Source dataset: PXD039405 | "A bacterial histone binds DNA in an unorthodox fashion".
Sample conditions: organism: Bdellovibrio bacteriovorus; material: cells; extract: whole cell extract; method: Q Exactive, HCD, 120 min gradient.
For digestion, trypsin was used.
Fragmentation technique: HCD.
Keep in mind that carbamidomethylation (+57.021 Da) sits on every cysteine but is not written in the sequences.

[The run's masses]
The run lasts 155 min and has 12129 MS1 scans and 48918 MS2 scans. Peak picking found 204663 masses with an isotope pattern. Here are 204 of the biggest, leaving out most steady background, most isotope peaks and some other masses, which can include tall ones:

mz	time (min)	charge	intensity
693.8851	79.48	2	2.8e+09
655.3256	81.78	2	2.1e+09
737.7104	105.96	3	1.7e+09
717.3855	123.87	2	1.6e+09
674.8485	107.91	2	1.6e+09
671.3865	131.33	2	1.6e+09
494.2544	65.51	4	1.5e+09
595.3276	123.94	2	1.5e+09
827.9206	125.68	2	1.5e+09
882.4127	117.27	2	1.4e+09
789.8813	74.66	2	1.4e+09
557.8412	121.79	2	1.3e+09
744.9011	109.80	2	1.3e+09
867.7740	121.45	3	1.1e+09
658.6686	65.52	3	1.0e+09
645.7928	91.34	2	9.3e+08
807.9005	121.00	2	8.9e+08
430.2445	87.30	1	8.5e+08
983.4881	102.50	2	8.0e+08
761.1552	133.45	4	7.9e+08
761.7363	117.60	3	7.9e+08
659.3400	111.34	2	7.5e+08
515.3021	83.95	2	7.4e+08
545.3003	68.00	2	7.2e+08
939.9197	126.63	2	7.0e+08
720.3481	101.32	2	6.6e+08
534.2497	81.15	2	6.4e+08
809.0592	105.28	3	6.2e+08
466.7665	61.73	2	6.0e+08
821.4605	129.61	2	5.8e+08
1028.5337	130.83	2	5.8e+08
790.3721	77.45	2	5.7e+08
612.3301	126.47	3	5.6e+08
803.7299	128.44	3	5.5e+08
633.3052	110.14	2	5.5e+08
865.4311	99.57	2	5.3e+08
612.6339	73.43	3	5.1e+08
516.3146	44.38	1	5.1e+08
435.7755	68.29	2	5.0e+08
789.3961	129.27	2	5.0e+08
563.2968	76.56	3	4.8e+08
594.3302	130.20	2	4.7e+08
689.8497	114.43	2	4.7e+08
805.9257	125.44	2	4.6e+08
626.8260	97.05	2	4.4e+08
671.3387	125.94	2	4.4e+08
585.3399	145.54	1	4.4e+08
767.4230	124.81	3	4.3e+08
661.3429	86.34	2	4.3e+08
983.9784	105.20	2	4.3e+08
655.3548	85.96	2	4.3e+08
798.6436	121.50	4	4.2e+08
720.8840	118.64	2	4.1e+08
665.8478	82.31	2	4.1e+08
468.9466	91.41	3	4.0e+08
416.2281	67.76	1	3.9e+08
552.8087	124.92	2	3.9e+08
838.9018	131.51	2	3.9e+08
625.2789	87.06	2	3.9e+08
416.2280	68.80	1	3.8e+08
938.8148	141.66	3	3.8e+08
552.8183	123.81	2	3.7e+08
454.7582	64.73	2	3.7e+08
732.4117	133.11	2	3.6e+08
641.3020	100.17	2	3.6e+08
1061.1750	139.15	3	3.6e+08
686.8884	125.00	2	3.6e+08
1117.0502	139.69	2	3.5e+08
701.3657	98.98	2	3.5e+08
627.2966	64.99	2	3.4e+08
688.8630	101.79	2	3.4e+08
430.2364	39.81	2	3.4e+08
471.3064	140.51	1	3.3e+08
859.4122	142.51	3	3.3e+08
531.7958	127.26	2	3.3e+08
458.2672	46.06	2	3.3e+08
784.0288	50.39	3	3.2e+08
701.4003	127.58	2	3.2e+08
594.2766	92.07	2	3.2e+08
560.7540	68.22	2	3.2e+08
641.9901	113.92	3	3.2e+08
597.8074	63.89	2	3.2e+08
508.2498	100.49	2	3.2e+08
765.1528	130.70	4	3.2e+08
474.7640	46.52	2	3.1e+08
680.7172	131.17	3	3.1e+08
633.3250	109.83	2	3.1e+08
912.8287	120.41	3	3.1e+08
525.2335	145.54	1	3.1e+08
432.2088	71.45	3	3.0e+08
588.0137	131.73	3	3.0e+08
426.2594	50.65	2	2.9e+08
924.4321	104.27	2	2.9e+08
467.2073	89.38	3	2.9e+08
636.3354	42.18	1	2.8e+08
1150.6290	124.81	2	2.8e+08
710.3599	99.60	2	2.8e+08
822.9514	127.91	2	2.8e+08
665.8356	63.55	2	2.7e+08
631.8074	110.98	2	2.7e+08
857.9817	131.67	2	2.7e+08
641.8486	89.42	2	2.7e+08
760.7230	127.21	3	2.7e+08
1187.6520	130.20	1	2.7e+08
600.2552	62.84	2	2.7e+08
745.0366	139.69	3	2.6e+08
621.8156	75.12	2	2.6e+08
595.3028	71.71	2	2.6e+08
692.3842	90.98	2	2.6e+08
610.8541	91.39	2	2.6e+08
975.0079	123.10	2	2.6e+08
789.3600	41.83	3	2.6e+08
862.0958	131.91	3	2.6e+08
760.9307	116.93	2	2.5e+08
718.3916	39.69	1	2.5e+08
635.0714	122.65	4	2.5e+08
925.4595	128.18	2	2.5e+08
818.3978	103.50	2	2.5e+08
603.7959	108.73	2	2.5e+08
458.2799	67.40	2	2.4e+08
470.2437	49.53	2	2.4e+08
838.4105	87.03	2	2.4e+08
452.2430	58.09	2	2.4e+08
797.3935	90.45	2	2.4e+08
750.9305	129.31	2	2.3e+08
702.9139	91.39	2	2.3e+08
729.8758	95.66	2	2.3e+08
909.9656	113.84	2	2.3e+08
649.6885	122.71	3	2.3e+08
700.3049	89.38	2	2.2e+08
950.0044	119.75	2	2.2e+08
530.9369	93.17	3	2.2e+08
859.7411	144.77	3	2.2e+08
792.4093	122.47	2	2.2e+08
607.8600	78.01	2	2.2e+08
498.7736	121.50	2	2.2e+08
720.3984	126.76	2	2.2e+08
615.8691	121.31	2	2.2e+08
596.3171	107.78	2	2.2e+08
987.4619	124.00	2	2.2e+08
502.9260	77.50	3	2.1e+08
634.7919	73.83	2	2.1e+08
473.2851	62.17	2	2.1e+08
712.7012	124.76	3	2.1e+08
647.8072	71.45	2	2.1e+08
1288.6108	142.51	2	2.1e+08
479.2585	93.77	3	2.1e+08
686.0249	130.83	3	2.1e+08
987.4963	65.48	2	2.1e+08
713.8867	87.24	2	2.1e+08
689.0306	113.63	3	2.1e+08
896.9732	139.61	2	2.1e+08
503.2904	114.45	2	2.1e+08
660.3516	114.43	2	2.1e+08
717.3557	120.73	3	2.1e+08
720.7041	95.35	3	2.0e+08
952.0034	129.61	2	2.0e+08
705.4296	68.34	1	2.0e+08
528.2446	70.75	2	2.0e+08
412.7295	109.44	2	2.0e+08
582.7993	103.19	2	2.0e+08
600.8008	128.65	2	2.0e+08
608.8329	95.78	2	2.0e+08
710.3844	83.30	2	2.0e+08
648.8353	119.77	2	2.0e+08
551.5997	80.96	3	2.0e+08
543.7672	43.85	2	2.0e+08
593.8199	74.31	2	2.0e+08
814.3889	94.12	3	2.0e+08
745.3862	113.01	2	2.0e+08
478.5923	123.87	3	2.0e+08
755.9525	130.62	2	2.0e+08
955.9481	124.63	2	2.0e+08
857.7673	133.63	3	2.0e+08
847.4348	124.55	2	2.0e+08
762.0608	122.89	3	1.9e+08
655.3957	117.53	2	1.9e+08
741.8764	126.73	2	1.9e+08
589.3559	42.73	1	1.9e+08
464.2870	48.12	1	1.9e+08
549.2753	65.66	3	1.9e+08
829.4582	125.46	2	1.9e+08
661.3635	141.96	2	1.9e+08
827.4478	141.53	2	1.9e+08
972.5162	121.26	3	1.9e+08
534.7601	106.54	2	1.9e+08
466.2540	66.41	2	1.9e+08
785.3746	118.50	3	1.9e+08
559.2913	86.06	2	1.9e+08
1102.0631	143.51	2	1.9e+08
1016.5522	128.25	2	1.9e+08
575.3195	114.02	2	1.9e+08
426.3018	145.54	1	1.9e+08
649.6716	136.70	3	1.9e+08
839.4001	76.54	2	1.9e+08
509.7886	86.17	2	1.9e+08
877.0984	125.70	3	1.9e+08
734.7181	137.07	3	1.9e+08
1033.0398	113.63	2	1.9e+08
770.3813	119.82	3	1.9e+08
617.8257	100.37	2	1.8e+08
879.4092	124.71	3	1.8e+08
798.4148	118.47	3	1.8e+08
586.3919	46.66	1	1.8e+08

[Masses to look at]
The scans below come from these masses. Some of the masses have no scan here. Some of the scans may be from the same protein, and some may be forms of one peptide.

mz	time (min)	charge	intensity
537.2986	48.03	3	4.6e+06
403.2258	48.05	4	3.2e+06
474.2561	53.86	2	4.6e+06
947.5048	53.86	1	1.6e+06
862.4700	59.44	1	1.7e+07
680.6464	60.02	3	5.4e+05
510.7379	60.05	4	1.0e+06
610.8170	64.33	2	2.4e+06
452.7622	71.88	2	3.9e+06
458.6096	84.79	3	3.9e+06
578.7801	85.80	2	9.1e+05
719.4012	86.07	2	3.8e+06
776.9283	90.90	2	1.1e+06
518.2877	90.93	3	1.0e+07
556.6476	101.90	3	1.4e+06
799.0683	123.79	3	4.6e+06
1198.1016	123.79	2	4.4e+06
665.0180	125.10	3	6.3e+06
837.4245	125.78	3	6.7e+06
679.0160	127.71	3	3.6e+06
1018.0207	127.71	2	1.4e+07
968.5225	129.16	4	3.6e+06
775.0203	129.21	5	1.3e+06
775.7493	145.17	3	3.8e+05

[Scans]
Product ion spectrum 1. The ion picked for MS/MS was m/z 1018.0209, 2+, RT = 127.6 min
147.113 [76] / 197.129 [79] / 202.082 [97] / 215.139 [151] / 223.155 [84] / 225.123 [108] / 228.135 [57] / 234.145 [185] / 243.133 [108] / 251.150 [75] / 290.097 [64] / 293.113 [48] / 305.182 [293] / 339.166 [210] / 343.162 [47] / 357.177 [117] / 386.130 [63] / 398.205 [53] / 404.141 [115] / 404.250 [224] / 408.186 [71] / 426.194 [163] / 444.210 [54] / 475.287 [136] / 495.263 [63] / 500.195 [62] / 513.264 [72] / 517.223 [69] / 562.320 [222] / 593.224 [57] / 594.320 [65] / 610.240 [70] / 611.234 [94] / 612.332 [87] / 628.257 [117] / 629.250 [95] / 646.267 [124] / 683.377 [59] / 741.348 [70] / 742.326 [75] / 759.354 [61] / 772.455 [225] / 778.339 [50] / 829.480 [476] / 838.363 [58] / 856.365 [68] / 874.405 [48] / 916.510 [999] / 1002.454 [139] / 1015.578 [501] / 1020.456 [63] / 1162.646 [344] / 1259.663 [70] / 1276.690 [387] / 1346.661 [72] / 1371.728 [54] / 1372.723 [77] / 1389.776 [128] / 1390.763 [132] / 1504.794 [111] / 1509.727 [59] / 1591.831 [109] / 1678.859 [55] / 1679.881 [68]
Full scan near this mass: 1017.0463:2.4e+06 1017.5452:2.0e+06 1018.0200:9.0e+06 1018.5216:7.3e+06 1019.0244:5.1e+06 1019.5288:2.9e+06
Ions assigned: y(1) +K at 147.11, y(2) +S at 234.15, y(3) +A at 305.18, y(4) +V at 404.25, y(5) +A at 475.29, y(6) +S at 562.32, y(8) +PL at 772.46, y(9) +G at 829.48, y(10) +S at 916.51, y(11) +V at 1015.58, y(12) +F at 1162.65, y(13) +N at 1276.69, y(14) +L at 1389.78, y(15) +D at 1504.79, y(16) +S at 1591.83, y(17) +S at 1678.86, b(2) +EL at 243.13, b(3) +N at 357.18, b(4) +S at 444.21, b(6) +SD at 646.27, b(7) +L at 759.35, b(9) +NF at 1020.46, y(13)-NH3 at 1259.66, b(2)-H2O at 225.12, b(3)-H2O at 339.17, b(4)-H2O at 426.19, b(6)-H2O at 628.26, b(7)-H2O at 741.35, b(7)-NH3 at 742.33, b(8)-NH3 at 856.37, b(9)-H2O at 1002.45, a(2) at 215.14, internal-NS at 202.08, internal-LN at 228.14, internal-SSD at 290.10, internal-DLN at 343.16, internal-NSSD at 404.14
Suggested sequence: ELNSSDLNFVSGPLSAVASK (confidence 99%)
From: UDP-3-O-acylglucosamine N-acyltransferase (lpxD, Q6MPA8)

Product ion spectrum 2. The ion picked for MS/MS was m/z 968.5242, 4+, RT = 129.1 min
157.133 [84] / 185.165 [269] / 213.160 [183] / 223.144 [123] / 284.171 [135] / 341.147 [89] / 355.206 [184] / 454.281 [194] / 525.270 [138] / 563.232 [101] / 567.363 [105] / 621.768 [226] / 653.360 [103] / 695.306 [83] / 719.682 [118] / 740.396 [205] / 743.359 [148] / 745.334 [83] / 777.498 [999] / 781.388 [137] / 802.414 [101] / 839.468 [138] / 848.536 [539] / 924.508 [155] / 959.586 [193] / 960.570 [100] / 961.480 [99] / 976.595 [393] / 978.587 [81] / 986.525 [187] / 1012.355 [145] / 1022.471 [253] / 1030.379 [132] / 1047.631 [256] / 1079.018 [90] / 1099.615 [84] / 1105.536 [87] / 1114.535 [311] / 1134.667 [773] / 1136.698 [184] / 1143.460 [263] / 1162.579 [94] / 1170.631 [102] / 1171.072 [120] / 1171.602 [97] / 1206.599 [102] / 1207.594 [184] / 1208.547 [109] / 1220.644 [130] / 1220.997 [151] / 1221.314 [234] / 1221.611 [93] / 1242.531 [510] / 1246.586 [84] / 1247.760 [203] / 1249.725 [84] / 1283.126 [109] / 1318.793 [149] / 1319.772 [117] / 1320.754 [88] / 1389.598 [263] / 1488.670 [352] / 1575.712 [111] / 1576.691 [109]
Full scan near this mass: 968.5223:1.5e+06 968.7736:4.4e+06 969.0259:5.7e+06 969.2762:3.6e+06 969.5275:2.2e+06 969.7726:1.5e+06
Ions assigned: y(2) +HK at 284.17, y(3) +A at 355.21, y(4) +V at 454.28, y(5) +I at 567.36, y(7) +PI at 777.50, y(8) +A at 848.54, y(9) +Q at 976.60, y(10) +A at 1047.63, y(11) +S at 1134.67, y(12) +I at 1247.76, y(13) +A at 1318.79, b(2) +VL at 213.16, b(11) at 1242.53, y(24)-H2O^2+ at 1249.73, a(2) at 185.17, internal-PDQ at 341.15, internal-PDQLA at 525.27
Suggested sequence: VLPPEQCDSESLVFVSKPDQLALAISAQAPIIVAHK (confidence 90%)
From: UDP-3-O-acylglucosamine N-acyltransferase (lpxD, Q6MPA8)

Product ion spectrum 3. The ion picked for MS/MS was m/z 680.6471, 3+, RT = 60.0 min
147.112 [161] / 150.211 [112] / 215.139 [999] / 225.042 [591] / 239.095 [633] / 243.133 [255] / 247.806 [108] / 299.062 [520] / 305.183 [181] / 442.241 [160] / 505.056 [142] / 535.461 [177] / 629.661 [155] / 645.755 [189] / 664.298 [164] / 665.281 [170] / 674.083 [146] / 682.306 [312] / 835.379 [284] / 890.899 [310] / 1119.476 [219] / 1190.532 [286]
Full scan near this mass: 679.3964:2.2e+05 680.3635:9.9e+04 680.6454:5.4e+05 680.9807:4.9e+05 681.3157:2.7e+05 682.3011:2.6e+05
Ions assigned: y(1) +K at 147.11, y(3) +TG at 305.18, y(4) +H at 442.24, y(10) at 1119.48, y(11) +A at 1190.53, y(12)^2+ +H at 664.30, y(16)^2+ at 835.38, b(2) +LE at 243.13, y(17)-NH3^2+ at 890.90, a(2) at 215.14
Suggested sequence: LEQAAEAHAMMEASQHTGK (confidence 90%)
From: Quinone oxidoreductase (qor, Q6MQZ6)

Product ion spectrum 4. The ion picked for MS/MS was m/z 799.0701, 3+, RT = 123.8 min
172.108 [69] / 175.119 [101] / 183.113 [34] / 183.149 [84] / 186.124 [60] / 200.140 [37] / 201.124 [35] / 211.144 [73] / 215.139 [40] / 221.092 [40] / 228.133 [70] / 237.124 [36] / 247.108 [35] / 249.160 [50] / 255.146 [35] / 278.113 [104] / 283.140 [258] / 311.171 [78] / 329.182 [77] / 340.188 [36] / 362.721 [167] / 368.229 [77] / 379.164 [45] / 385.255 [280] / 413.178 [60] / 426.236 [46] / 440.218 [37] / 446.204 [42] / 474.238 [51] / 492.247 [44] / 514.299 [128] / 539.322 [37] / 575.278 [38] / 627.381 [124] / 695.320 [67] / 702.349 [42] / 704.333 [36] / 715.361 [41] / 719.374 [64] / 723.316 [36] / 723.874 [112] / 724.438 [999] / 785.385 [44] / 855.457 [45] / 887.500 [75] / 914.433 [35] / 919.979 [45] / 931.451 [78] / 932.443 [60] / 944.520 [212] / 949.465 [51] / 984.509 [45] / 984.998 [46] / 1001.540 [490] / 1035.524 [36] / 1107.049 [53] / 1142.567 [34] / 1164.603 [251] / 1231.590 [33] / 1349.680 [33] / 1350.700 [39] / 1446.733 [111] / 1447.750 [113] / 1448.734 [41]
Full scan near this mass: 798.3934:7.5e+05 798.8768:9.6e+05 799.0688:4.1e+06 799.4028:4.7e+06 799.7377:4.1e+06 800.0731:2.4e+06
Ions assigned: y(1) +R at 175.12, y(3) +PL at 385.26, y(4) +E at 514.30, y(5) +L at 627.38, y(6) +P at 724.44, y(6)^2+ at 362.72, y(7) +Y at 887.50, y(8) +G at 944.52, y(9) +G at 1001.54, y(10) +Y at 1164.60, y(12) +GQ at 1349.68, y(13) +P at 1446.73, y(13)^2+ at 723.87, b(3) +GAV at 228.13, b(4) +T at 329.18, b(5) +Y at 492.25, b(7) +NL at 719.37, b(9) +TE at 949.47, b(12) +PGQ at 1231.59, y(3)-NH3 at 368.23, y(9)-NH3 at 984.51, y(13)-NH3^2+ at 715.36, b(4)-H2O at 311.17, b(5)-H2O at 474.24, b(7)-NH3 at 702.35, b(9)-H2O at 931.45, b(9)-NH3 at 932.44, a(3) at 200.14, internal-VT-H2O at 183.11, internal-PL-CO at 183.15, internal-VT at 201.12, internal-PL at 211.14, internal-LT at 215.14, internal-YG at 221.09, internal-YN at 278.11, internal-PGQ at 283.14, internal-PLE at 340.19, internal-TYN at 379.16, internal-PGQY at 446.20
Suggested sequence: GAVTYNLTEPGQYGGYPLEPLR (confidence 99%)
From: UDP-3-O-acylglucosamine N-acyltransferase (lpxD, Q6MPA8)

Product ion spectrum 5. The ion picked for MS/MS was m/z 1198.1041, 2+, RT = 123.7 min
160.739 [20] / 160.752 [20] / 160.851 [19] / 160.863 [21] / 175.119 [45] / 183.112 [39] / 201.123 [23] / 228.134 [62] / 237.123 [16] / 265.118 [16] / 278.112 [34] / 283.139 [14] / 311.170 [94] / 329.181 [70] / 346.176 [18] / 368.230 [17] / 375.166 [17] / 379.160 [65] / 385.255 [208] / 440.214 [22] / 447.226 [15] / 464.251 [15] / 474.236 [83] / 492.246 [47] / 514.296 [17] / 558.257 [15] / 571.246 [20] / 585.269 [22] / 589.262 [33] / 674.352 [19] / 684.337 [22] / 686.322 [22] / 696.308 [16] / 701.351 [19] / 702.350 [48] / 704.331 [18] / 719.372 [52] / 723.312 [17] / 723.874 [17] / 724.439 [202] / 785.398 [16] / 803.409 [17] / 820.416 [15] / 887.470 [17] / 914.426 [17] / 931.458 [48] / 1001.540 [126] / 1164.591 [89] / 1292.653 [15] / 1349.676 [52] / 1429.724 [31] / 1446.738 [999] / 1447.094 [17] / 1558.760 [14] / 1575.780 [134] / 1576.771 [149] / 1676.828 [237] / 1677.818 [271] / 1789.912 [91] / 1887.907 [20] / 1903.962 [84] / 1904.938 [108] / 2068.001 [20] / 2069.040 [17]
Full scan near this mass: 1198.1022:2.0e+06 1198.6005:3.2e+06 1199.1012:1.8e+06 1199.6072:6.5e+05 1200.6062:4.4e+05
The same neutral mass as scan 4, in a different charge state and at about the same time. The peaks in common include that scan's y(3), y(4), y(6), y(9), y(10), y(12), y(13) and y(13)^2+.
Ions assigned: y(1) +R at 175.12, y(3) +PL at 385.26, y(4) +E at 514.30, y(6) +PL at 724.44, y(9) +GGY at 1001.54, y(10) +Y at 1164.59, y(11) +Q at 1292.65, y(12) +G at 1349.68, y(13) +P at 1446.74, y(13)^2+ at 723.87, y(14) +E at 1575.78, y(15) +T at 1676.83, y(16) +L at 1789.91, y(17) +N at 1903.96, b(3) +GAV at 228.13, b(4) +T at 329.18, b(5) +Y at 492.25, b(7) +NL at 719.37, b(8) +T at 820.42, y(3)-NH3 at 368.23, y(13)-NH3 at 1429.72, y(14)-NH3 at 1558.76, b(4)-H2O at 311.17, b(5)-H2O at 474.24, b(6)-NH3 at 589.26, b(7)-H2O at 701.35, b(7)-NH3 at 702.35, b(9)-H2O at 931.46, a(5) at 464.25, internal-VT-H2O at 183.11, internal-VT at 201.12, internal-TY-CO at 237.12, internal-TY at 265.12, internal-YN at 278.11, internal-PGQ at 283.14, internal-GGYP at 375.17, internal-TYN at 379.16, y(14) iso1 at 1576.77, y(15) iso1 at 1677.82
Suggested sequence: GAVTYNLTEPGQYGGYPLEPLR (confidence 99%)
From: UDP-3-O-acylglucosamine N-acyltransferase (lpxD, Q6MPA8)

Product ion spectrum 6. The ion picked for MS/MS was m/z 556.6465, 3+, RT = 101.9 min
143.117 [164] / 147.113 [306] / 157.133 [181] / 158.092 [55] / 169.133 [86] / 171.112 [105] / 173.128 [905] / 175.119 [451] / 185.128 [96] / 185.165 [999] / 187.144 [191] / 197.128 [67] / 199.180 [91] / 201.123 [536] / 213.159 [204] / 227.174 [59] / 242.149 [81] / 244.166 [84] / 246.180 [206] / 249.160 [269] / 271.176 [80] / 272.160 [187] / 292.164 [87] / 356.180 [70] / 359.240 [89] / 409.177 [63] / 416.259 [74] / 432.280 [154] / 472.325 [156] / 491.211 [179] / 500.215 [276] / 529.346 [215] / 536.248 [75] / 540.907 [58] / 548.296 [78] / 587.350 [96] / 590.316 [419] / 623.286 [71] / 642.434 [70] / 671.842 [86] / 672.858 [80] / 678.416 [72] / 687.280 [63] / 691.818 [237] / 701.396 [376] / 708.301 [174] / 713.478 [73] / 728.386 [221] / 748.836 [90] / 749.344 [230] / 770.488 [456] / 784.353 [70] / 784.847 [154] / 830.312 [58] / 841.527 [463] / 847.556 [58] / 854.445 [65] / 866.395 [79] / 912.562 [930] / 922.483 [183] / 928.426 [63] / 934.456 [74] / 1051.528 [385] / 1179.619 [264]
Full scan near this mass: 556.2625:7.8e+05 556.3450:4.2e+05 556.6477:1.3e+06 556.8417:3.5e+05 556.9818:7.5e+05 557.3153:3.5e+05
Ions assigned: y(1) +K at 147.11, y(2) +V at 246.18, y(3)^2+ +V at 173.13, y(4) +S at 432.28, y(6) +FV at 678.42, y(8) +ED at 922.48, y(9) +E at 1051.53, y(10) +K at 1179.62, y(10)^2+ at 590.32, y(11)^2+ +Y at 671.84, y(12)^2+ +L at 728.39, b(2) +VI at 213.16, a(2) at 185.17, internal-EDFV at 491.21
Suggested sequence: VILYKEEDFVSVVK (confidence 99%)
From: Quinone oxidoreductase (qor, Q6MQZ6)

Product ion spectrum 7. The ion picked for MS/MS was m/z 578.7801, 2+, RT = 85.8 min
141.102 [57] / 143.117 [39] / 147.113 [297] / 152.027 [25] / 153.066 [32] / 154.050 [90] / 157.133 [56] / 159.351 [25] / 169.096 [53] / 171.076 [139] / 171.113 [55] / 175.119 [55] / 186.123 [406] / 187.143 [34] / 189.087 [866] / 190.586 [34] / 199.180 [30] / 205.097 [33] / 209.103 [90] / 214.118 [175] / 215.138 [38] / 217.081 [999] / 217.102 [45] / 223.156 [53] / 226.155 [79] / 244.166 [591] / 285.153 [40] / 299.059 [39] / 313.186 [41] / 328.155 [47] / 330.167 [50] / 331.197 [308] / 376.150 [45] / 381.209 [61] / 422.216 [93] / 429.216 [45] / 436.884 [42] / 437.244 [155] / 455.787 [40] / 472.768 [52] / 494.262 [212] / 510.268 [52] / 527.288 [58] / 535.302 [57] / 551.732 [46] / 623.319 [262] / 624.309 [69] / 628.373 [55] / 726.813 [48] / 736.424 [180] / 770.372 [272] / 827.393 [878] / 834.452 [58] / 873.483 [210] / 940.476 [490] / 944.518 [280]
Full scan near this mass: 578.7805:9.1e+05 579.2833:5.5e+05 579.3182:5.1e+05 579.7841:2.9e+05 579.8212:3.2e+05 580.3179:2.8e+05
Ions assigned: y(1) +K at 147.11, y(2) +P at 244.17, y(3) +S at 331.20, y(4) +Y at 494.26, y(6) +FE at 770.37, y(7) +G at 827.39, y(8) +L at 940.48, b(2) +SE at 217.08, b(3) +L at 330.17, y(2)-H2O at 226.16, y(3)-H2O at 313.19, a(2) at 189.09, internal-LG-CO at 143.12, internal-LG at 171.11, internal-GF at 205.10
Suggested sequence: SELGFEYSPK (confidence 99%)
From: Aspartate aminotransferase (aspC, Q6MQ59)
Probable second peptide in the scan: NVAHILESFK, charge 2, m/z 579.32; its peaks: b(2) at 214.12, b(3) at 285.15, b(4) at 422.22, b(5) at 535.30, y(6) at 736.42, y(7) at 873.48, y(8) at 944.52

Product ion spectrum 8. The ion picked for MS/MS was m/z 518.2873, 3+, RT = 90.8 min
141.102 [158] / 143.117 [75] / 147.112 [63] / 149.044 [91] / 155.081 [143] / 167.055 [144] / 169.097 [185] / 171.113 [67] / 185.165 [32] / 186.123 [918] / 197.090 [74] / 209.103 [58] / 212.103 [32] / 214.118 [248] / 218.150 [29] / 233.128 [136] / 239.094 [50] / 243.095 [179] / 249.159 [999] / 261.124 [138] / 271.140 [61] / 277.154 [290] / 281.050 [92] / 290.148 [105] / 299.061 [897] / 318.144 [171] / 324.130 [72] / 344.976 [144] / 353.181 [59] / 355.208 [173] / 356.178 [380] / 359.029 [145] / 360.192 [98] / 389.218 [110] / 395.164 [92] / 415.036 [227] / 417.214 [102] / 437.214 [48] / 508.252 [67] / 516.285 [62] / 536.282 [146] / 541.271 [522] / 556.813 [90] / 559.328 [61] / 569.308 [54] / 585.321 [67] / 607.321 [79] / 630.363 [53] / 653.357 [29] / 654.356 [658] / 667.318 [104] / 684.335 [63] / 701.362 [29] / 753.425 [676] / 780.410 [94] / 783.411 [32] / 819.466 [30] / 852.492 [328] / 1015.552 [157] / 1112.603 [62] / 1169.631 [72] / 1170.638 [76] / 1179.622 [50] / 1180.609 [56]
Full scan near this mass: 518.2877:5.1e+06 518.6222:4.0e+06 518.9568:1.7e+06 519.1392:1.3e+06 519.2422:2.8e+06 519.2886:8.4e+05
Ions assigned: y(1) +K at 147.11, y(2) +A at 218.15, y(3) +H at 355.21, y(5) +GE at 541.27, y(6) +I at 654.36, y(7) +V at 753.43, y(8) +V at 852.49, y(9) +Y at 1015.55, y(10) +P at 1112.60, y(10)^2+ at 556.81, y(11) +G at 1169.63, y(11)^2+ at 585.32, b(2) +NV at 214.12, b(3) +G at 271.14, b(7) at 701.36, b(2)-NH3 at 197.09, b(7)-NH3 at 684.34, a(2) at 186.12, internal-GPY at 318.14, internal-GEH at 324.13, internal-PYV at 360.19, internal-GEHA at 395.16, internal-GPYV at 417.21, internal-IGEH at 437.21, y(11) iso1 at 1170.64
Suggested sequence: NVGLGPYVVIGEHAK (confidence 99%)
From: UDP-3-O-acylglucosamine N-acyltransferase (lpxD, Q6MPA8)

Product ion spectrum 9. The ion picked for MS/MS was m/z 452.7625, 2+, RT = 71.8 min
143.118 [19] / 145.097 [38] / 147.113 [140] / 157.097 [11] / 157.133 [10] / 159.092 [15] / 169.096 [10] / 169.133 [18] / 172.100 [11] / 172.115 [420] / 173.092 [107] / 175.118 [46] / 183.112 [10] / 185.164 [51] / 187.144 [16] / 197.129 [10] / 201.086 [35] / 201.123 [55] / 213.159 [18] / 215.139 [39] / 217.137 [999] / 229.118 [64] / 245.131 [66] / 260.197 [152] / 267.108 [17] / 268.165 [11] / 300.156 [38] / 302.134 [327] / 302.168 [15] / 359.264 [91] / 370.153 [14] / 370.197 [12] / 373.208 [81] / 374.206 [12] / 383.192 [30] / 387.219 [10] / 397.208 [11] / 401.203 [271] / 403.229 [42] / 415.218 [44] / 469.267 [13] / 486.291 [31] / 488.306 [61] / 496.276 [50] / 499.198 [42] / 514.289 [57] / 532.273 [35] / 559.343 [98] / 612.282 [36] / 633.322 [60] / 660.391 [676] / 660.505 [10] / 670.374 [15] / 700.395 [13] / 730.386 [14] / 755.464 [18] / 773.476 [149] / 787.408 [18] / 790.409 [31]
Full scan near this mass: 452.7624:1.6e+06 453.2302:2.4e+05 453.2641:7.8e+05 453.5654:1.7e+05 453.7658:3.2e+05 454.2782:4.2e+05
Ions assigned: y(1) +K at 147.11, y(2) +I at 260.20, y(3) +V at 359.26, y(4) +E at 488.31, y(5) +A at 559.34, y(6) +T at 660.39, y(7) +I at 773.48, b(2) +MI at 245.13, y(7)-H2O at 755.46, a(2) at 217.14, internal-TA-CO at 145.10, internal-TA at 173.09, internal-VI-CO at 185.16, internal-IT-CO at 187.14, internal-IT-H2O at 197.13, internal-AE at 201.09, internal-EV-CO at 201.12, internal-VI at 213.16, internal-IT at 215.14, internal-EV at 229.12, internal-AEV at 300.16, internal-TAE at 302.13, internal-TAEV at 401.20, internal-ITAE at 415.22
Suggested sequence: MITAEVIK (confidence 99%)
From: UDP-3-O-acylglucosamine N-acyltransferase (lpxD, Q6MPA8)

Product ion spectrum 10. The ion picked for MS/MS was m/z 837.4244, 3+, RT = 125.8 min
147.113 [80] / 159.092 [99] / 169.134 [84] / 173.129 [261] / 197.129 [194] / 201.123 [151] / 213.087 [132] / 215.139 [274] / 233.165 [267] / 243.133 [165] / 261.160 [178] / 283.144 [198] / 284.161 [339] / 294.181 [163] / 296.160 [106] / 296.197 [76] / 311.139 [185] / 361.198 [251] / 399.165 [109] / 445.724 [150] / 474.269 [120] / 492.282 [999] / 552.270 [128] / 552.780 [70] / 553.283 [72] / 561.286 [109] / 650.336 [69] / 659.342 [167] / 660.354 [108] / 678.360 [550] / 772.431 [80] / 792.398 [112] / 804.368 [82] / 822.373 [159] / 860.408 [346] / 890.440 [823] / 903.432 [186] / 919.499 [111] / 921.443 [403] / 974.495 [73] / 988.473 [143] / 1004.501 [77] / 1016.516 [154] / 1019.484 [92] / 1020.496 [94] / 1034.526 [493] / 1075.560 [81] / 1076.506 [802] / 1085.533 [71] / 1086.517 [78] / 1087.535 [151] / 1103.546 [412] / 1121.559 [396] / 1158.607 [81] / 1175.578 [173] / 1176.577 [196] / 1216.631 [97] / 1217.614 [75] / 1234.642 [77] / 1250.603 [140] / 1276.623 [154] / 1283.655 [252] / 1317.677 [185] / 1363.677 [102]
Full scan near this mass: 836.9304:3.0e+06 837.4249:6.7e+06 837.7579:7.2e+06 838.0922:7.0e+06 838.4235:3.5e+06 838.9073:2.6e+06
Ions assigned: y(1) +K at 147.11, y(2) +F at 294.18, y(4) +PT at 492.28, y(5) +W at 678.36, y(7) +PD at 890.44, y(7)^2+ at 445.72, y(8) +E at 1019.48, y(9) +G at 1076.51, y(10) +V at 1175.58, y(11) +T at 1276.62, b(2) +EL at 243.13, b(8) at 822.37, b(9) +V at 921.44, b(10) +I at 1034.53, b(11) +S at 1121.56, b(11)^2+ at 561.29, b(12) +L at 1234.64, y(4)-H2O at 474.27, y(5)-H2O at 660.35, b(3)-H2O at 296.16, b(8)-H2O at 804.37, b(9)-H2O at 903.43, b(10)-H2O at 1016.52, b(11)-H2O at 1103.55, b(12)-H2O at 1216.63, b(12)-NH3 at 1217.61, b(13)-H2O at 1317.68, b(13)-H2O^2+ at 659.34, a(2) at 215.14, internal-IS-CO at 173.13, internal-IS at 201.12, internal-PD at 213.09, internal-PDW at 399.17, imm. W at 159.09, y(8) iso1 at 1020.50, y(10) iso1 at 1176.58
Suggested sequence: ELAAQGHDVISLTVGEPDWPTFK (confidence 99%)
From: Aspartate aminotransferase (aspC, Q6MQ59)

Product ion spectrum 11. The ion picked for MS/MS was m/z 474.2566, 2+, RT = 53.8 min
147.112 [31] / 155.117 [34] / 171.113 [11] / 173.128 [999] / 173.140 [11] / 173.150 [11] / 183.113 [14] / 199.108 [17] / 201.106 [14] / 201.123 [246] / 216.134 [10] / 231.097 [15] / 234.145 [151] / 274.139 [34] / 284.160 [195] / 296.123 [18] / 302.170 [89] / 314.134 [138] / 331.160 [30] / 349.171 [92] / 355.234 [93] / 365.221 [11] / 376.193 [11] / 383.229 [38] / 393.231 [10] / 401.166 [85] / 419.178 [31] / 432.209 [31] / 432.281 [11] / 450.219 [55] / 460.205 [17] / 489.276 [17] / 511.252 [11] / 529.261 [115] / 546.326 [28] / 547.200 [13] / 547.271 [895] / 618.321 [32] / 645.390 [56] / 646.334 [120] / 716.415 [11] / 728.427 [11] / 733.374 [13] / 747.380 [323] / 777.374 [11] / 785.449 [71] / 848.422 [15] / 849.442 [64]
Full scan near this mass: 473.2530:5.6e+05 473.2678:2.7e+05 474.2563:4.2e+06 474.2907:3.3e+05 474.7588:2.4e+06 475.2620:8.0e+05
Ions assigned: y(1) +K at 147.11, y(2) +S at 234.15, y(3) +D at 349.17, y(4) +T at 450.22, y(5) +P at 547.27, y(5)^2+ at 274.14, y(6) +V at 646.33, y(7) +T at 747.38, b(2) +SL at 201.12, b(3) +T at 302.17, y(2)-H2O at 216.13, y(3)-H2O at 331.16, y(4)-H2O at 432.21, y(5)-H2O at 529.26, b(2)-H2O at 183.11, b(3)-H2O at 284.16, b(4)-H2O at 383.23, a(2) at 173.13, internal-PT-CO at 171.11, internal-PT at 199.11, internal-PTD-H2O at 296.12, internal-PTD at 314.13, internal-PTDS at 401.17
Suggested sequence: SLTVPTDSK (confidence 99%)
From: UDP-3-O-acylglucosamine N-acyltransferase (lpxD, Q6MPA8)

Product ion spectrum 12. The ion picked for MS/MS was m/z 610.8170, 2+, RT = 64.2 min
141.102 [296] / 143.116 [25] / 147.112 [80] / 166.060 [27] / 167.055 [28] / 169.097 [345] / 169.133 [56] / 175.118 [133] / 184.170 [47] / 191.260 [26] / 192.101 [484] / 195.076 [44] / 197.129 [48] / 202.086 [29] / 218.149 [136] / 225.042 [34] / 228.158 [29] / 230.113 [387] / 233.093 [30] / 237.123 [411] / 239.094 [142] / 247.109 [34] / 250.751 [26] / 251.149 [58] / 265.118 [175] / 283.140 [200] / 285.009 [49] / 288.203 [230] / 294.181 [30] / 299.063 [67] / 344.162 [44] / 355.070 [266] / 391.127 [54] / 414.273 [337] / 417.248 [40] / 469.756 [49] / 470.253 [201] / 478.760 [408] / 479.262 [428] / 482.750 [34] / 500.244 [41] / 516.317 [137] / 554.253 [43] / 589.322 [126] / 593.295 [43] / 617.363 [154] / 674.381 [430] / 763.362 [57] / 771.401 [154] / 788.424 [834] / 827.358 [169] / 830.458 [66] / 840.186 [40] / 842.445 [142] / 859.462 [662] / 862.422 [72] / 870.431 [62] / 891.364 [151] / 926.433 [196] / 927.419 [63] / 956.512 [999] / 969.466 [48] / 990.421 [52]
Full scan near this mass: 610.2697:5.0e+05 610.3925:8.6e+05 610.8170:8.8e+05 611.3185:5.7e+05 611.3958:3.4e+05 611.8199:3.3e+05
Ions assigned: y(1) +R at 175.12, y(2) +L at 288.20, y(3) +E at 417.25, y(4) +V at 516.32, y(5) +T at 617.36, y(6) +G at 674.38, y(7) +N at 788.42, y(8) +A at 859.46, y(9) +P at 956.51, y(9)^2+ at 478.76, b(2) +YT at 265.12, y(7)-NH3 at 771.40, y(9)-H2O^2+ at 469.76, b(2)-H2O at 247.11, b(3)-H2O at 344.16, a(2) at 237.12, internal-PA-CO at 141.10, internal-PA at 169.10, internal-PAN at 283.14, y(9)^2+ iso1 at 479.26
Suggested sequence: YTPANGTVELR (confidence 99%)
From: Aspartate aminotransferase (aspC, Q6MQ59)

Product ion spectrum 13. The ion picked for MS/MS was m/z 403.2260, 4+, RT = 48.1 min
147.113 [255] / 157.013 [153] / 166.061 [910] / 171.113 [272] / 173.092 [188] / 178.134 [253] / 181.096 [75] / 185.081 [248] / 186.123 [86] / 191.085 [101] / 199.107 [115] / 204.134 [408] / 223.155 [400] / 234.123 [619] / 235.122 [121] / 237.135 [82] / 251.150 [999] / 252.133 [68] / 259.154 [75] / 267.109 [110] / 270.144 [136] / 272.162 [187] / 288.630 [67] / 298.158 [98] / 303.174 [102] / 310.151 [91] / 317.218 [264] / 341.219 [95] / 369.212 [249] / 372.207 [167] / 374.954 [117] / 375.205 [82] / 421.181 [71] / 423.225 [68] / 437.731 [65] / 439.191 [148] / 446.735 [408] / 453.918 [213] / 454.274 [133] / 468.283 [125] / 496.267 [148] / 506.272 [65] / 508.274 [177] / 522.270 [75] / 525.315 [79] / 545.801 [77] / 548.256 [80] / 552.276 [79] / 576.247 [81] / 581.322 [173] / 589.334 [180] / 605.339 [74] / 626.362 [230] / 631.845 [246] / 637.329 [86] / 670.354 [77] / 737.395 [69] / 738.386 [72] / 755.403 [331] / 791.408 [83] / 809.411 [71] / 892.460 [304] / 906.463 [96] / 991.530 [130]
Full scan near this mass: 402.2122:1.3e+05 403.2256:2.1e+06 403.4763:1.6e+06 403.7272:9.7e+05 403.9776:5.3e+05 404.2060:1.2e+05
Ions assigned: y(1) +K at 147.11, y(2) +G at 204.13, y(3) +L at 317.22, y(4) +H at 454.27, y(5) +A at 525.32, y(6) +T at 626.36, y(7) +E at 755.40, y(8) +H at 892.46, y(8)^2+ at 446.74, y(8)^3+ at 298.16, y(9) +V at 991.53, y(9)^2+ at 496.27, y(10)^2+ +V at 545.80, y(11)^2+ +A at 581.32, y(12)^2+ +T at 631.85, y(13)^3+ +P at 453.92, y(14)^4+ +H at 374.95, b(2) +IH at 251.15, y(2)-H2O at 186.12, y(7)-H2O at 737.40, y(7)-NH3 at 738.39, y(8)-H2O^2+ at 437.73, a(2) at 223.16, internal-AV at 171.11, internal-TA at 173.09, internal-PT-H2O at 181.10, internal-PT at 199.11, internal-VH at 237.14, internal-PTA-H2O at 252.13, internal-HE at 267.11, internal-PTA at 270.14, internal-TAV at 272.16, internal-TAH at 310.15, internal-PTAV at 369.21, internal-HETA at 439.19, internal-PTAVV at 468.28, internal-PTAVVH at 605.34, y(14)^4+ iso1 at 375.21
Suggested sequence: IHPTAVVHETAHLGK (confidence 99%)
From: UDP-3-O-acylglucosamine N-acyltransferase (lpxD, Q6MPA8)

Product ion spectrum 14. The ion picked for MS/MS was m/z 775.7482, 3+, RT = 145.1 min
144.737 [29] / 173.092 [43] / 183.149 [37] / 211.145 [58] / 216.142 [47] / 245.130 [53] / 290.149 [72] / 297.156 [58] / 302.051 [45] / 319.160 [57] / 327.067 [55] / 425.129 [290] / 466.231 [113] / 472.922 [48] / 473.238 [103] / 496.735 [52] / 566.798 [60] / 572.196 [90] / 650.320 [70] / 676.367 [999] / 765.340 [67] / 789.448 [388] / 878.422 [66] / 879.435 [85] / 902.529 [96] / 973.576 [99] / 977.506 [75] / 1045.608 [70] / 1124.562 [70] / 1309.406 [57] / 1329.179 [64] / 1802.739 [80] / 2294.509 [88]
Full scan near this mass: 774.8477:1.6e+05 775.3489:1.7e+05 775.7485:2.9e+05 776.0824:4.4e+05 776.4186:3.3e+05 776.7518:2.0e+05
Ions assigned: y(3) +DGK at 319.16, y(4) +F at 466.23, y(6) +PL at 676.37, y(7) +L at 789.45, y(8) +I at 902.53, y(9) +A at 973.58, b(3) +AAF at 290.15, internal-TA at 173.09, internal-LP-CO at 183.15, internal-LP at 211.15, internal-PLFD at 473.24
Suggested sequence: AAFFTAGSVQLGMAAILPLFDGK (confidence 90%)
From: UDP-3-O-acylglucosamine N-acyltransferase (lpxD, Q6MPA8)

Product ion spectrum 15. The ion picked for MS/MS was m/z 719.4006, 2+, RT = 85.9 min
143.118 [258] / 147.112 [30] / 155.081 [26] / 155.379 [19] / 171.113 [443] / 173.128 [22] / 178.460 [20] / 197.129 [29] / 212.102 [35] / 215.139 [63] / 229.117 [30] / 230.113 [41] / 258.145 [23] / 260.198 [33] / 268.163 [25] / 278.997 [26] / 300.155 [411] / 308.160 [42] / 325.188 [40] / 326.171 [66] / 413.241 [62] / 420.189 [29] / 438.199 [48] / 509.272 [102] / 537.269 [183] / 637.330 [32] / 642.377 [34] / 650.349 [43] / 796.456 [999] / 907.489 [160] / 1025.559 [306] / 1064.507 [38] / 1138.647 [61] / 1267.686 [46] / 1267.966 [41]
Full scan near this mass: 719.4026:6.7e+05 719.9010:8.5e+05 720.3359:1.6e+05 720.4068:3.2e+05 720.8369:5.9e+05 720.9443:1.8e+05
Ions assigned: y(1) +K at 147.11, y(2) +L at 260.20, y(6) at 642.38, y(8) +PG at 796.46, y(10) +TQ at 1025.56, y(11) +I at 1138.65, y(12) +E at 1267.69, b(2) +AV at 171.11, b(3) +E at 300.16, b(4) +I at 413.24, y(9)-NH3 at 907.49, a(2) at 143.12, internal-PG at 155.08, internal-IT-H2O at 197.13, internal-PGG at 212.10, internal-IT at 215.14, internal-VE at 229.12, internal-TQ at 230.11, internal-PEV-H2O at 308.16, internal-PEV at 326.17, internal-PGGPE at 438.20, internal-PGGPEV at 537.27
Suggested sequence: AVEITQPGGPEVLK (confidence 99%)
From: Quinone oxidoreductase (qor, Q6MQZ6)

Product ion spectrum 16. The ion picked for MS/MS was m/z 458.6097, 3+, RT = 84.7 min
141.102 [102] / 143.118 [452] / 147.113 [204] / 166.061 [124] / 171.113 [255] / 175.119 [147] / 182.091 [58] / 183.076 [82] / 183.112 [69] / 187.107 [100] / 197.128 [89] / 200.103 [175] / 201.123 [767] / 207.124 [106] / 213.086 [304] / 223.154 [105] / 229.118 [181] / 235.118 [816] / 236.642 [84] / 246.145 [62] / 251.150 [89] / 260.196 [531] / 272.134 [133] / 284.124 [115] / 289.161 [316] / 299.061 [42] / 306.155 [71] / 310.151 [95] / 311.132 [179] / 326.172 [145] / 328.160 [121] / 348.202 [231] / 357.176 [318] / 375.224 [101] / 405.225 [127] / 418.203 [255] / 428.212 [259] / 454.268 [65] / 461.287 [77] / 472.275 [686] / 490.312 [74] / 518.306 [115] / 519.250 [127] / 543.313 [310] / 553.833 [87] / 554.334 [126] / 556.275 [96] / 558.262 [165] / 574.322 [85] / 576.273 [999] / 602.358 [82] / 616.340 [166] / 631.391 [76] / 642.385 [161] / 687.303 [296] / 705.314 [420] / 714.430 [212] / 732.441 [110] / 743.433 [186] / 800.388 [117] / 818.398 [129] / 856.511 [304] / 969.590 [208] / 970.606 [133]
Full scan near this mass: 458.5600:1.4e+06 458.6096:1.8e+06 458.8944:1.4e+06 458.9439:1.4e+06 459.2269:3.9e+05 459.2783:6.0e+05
Ions assigned: y(1) +K at 147.11, y(2) +L at 260.20, y(3) +D at 375.22, y(4) +P at 472.28, y(4)^2+ at 236.64, y(5) +A at 543.31, y(6) +V at 642.39, y(7) +T at 743.43, y(8) +L at 856.51, y(9) +I at 969.59, y(10)^2+ +H at 553.83, y(11)^2+ +P at 602.36, b(2) +VA at 171.11, b(4) +PH at 405.23, b(5) +I at 518.31, b(6) +L at 631.39, b(7) +T at 732.44, y(4)-H2O at 454.27, b(7)-H2O at 714.43, a(2) at 143.12, a(5) at 490.31, internal-APD at 284.12, internal-APH at 306.16, internal-PDL at 326.17, internal-PHI at 348.20, internal-PHIL at 461.29
Suggested sequence: VAPHILTVAPDLK (confidence 99%)
From: Aspartate aminotransferase (aspC, Q6MQ59)
Probable second peptide in the scan: DLQAQLEGTENR, charge 3, m/z 458.56; its peaks: y(1) at 175.12, b(2) at 229.12, y(2) at 289.16, b(3) at 357.18, y(3) at 418.20, b(4) at 428.21, y(4) at 519.25, b(5) at 556.28, y(5) at 576.27, y(6) at 705.31, y(7) at 818.40

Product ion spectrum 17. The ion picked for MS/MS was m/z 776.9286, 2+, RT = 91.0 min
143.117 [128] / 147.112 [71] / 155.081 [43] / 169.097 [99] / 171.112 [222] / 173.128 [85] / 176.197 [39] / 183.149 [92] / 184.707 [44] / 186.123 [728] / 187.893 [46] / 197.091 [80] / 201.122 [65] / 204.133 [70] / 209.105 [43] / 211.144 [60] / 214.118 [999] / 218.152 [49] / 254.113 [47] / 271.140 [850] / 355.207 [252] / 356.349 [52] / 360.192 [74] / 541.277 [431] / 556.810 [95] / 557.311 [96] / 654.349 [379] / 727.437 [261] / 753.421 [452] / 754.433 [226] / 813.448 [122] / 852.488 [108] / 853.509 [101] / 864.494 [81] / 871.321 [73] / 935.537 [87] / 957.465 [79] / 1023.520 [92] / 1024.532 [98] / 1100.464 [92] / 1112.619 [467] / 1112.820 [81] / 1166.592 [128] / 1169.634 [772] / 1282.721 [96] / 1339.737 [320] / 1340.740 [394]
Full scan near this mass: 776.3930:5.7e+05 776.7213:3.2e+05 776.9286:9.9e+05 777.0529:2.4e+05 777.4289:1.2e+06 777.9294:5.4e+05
The same neutral mass as scan 8, in a different charge state and at about the same time. The peaks in common include scan 8's y(3), y(5), y(6), y(7), y(8), y(10), y(10)^2+ and y(11).
Ions assigned: y(1) +K at 147.11, y(2) +A at 218.15, y(3) +H at 355.21, y(5) +GE at 541.28, y(6) +I at 654.35, y(7) +V at 753.42, y(8) +V at 852.49, y(10) +PY at 1112.62, y(10)^2+ at 556.81, y(11) +G at 1169.63, y(12) +L at 1282.72, y(13) +G at 1339.74, b(2) +NV at 214.12, b(3) +G at 271.14, y(2)-NH3 at 201.12, b(2)-NH3 at 197.09, b(3)-NH3 at 254.11, a(2) at 186.12, internal-GL-CO at 143.12, internal-GP at 155.08, internal-GL at 171.11, internal-HA at 209.11, internal-PYV at 360.19, y(10)^2+ iso1 at 557.31, y(13) iso1 at 1340.74
Suggested sequence: NVGLGPYVVIGEHAK (confidence 99%)
From: UDP-3-O-acylglucosamine N-acyltransferase (lpxD, Q6MPA8)

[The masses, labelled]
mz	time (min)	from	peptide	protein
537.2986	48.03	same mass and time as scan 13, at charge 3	IHPTAVVHETAHLGK	lpxD
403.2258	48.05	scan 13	IHPTAVVHETAHLGK	lpxD
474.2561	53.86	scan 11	SLTVPTDSK	lpxD
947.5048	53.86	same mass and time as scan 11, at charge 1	SLTVPTDSK	lpxD
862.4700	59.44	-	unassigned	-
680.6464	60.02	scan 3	LEQAAEAHAMMEASQHTGK	qor
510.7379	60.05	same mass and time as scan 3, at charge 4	LEQAAEAHAMMEASQHTGK	qor
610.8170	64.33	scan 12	YTPANGTVELR	aspC
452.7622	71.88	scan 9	MITAEVIK	lpxD
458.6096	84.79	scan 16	VAPHILTVAPDLK	aspC
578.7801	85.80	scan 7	SELGFEYSPK	aspC
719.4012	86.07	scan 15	AVEITQPGGPEVLK	qor
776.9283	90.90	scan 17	NVGLGPYVVIGEHAK	lpxD
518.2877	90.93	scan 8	NVGLGPYVVIGEHAK	lpxD
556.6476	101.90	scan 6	VILYKEEDFVSVVK	qor
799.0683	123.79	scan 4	GAVTYNLTEPGQYGGYPLEPLR	lpxD
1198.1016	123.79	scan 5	GAVTYNLTEPGQYGGYPLEPLR	lpxD
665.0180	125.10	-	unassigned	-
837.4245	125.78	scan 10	ELAAQGHDVISLTVGEPDWPTFK	aspC
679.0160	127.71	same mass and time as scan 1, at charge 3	ELNSSDLNFVSGPLSAVASK	lpxD
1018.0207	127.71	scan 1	ELNSSDLNFVSGPLSAVASK	lpxD
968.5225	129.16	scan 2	VLPPEQCDSESLVFVSKPDQLALAISAQAPIIVAHK	lpxD
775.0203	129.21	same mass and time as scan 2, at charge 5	VLPPEQCDSESLVFVSKPDQLALAISAQAPIIVAHK	lpxD
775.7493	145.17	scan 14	AAFFTAGSVQLGMAAILPLFDGK	lpxD

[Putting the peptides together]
- Scans 1, 2, 4, 5, 8, 9, 11, 13, 14 and 17: 8 peptides of UDP-3-O-acylglucosamine N-acyltransferase (lpxD, Q6MPA8). These scans cover residues 8-103, 113-142 and 303-324 of its 355 residues.
- Scans 3, 6 and 15: 3 peptides of Quinone oxidoreductase (qor, Q6MQZ6). These scans cover residues 3-16, 188-201 and 302-320 of its 326 residues.
- Scans 7, 10, 12 and 16: 4 peptides of Aspartate aminotransferase (aspC, Q6MQ59). These scans cover residues 25-47, 64-74, 83-92 and 217-229 of its 400 residues.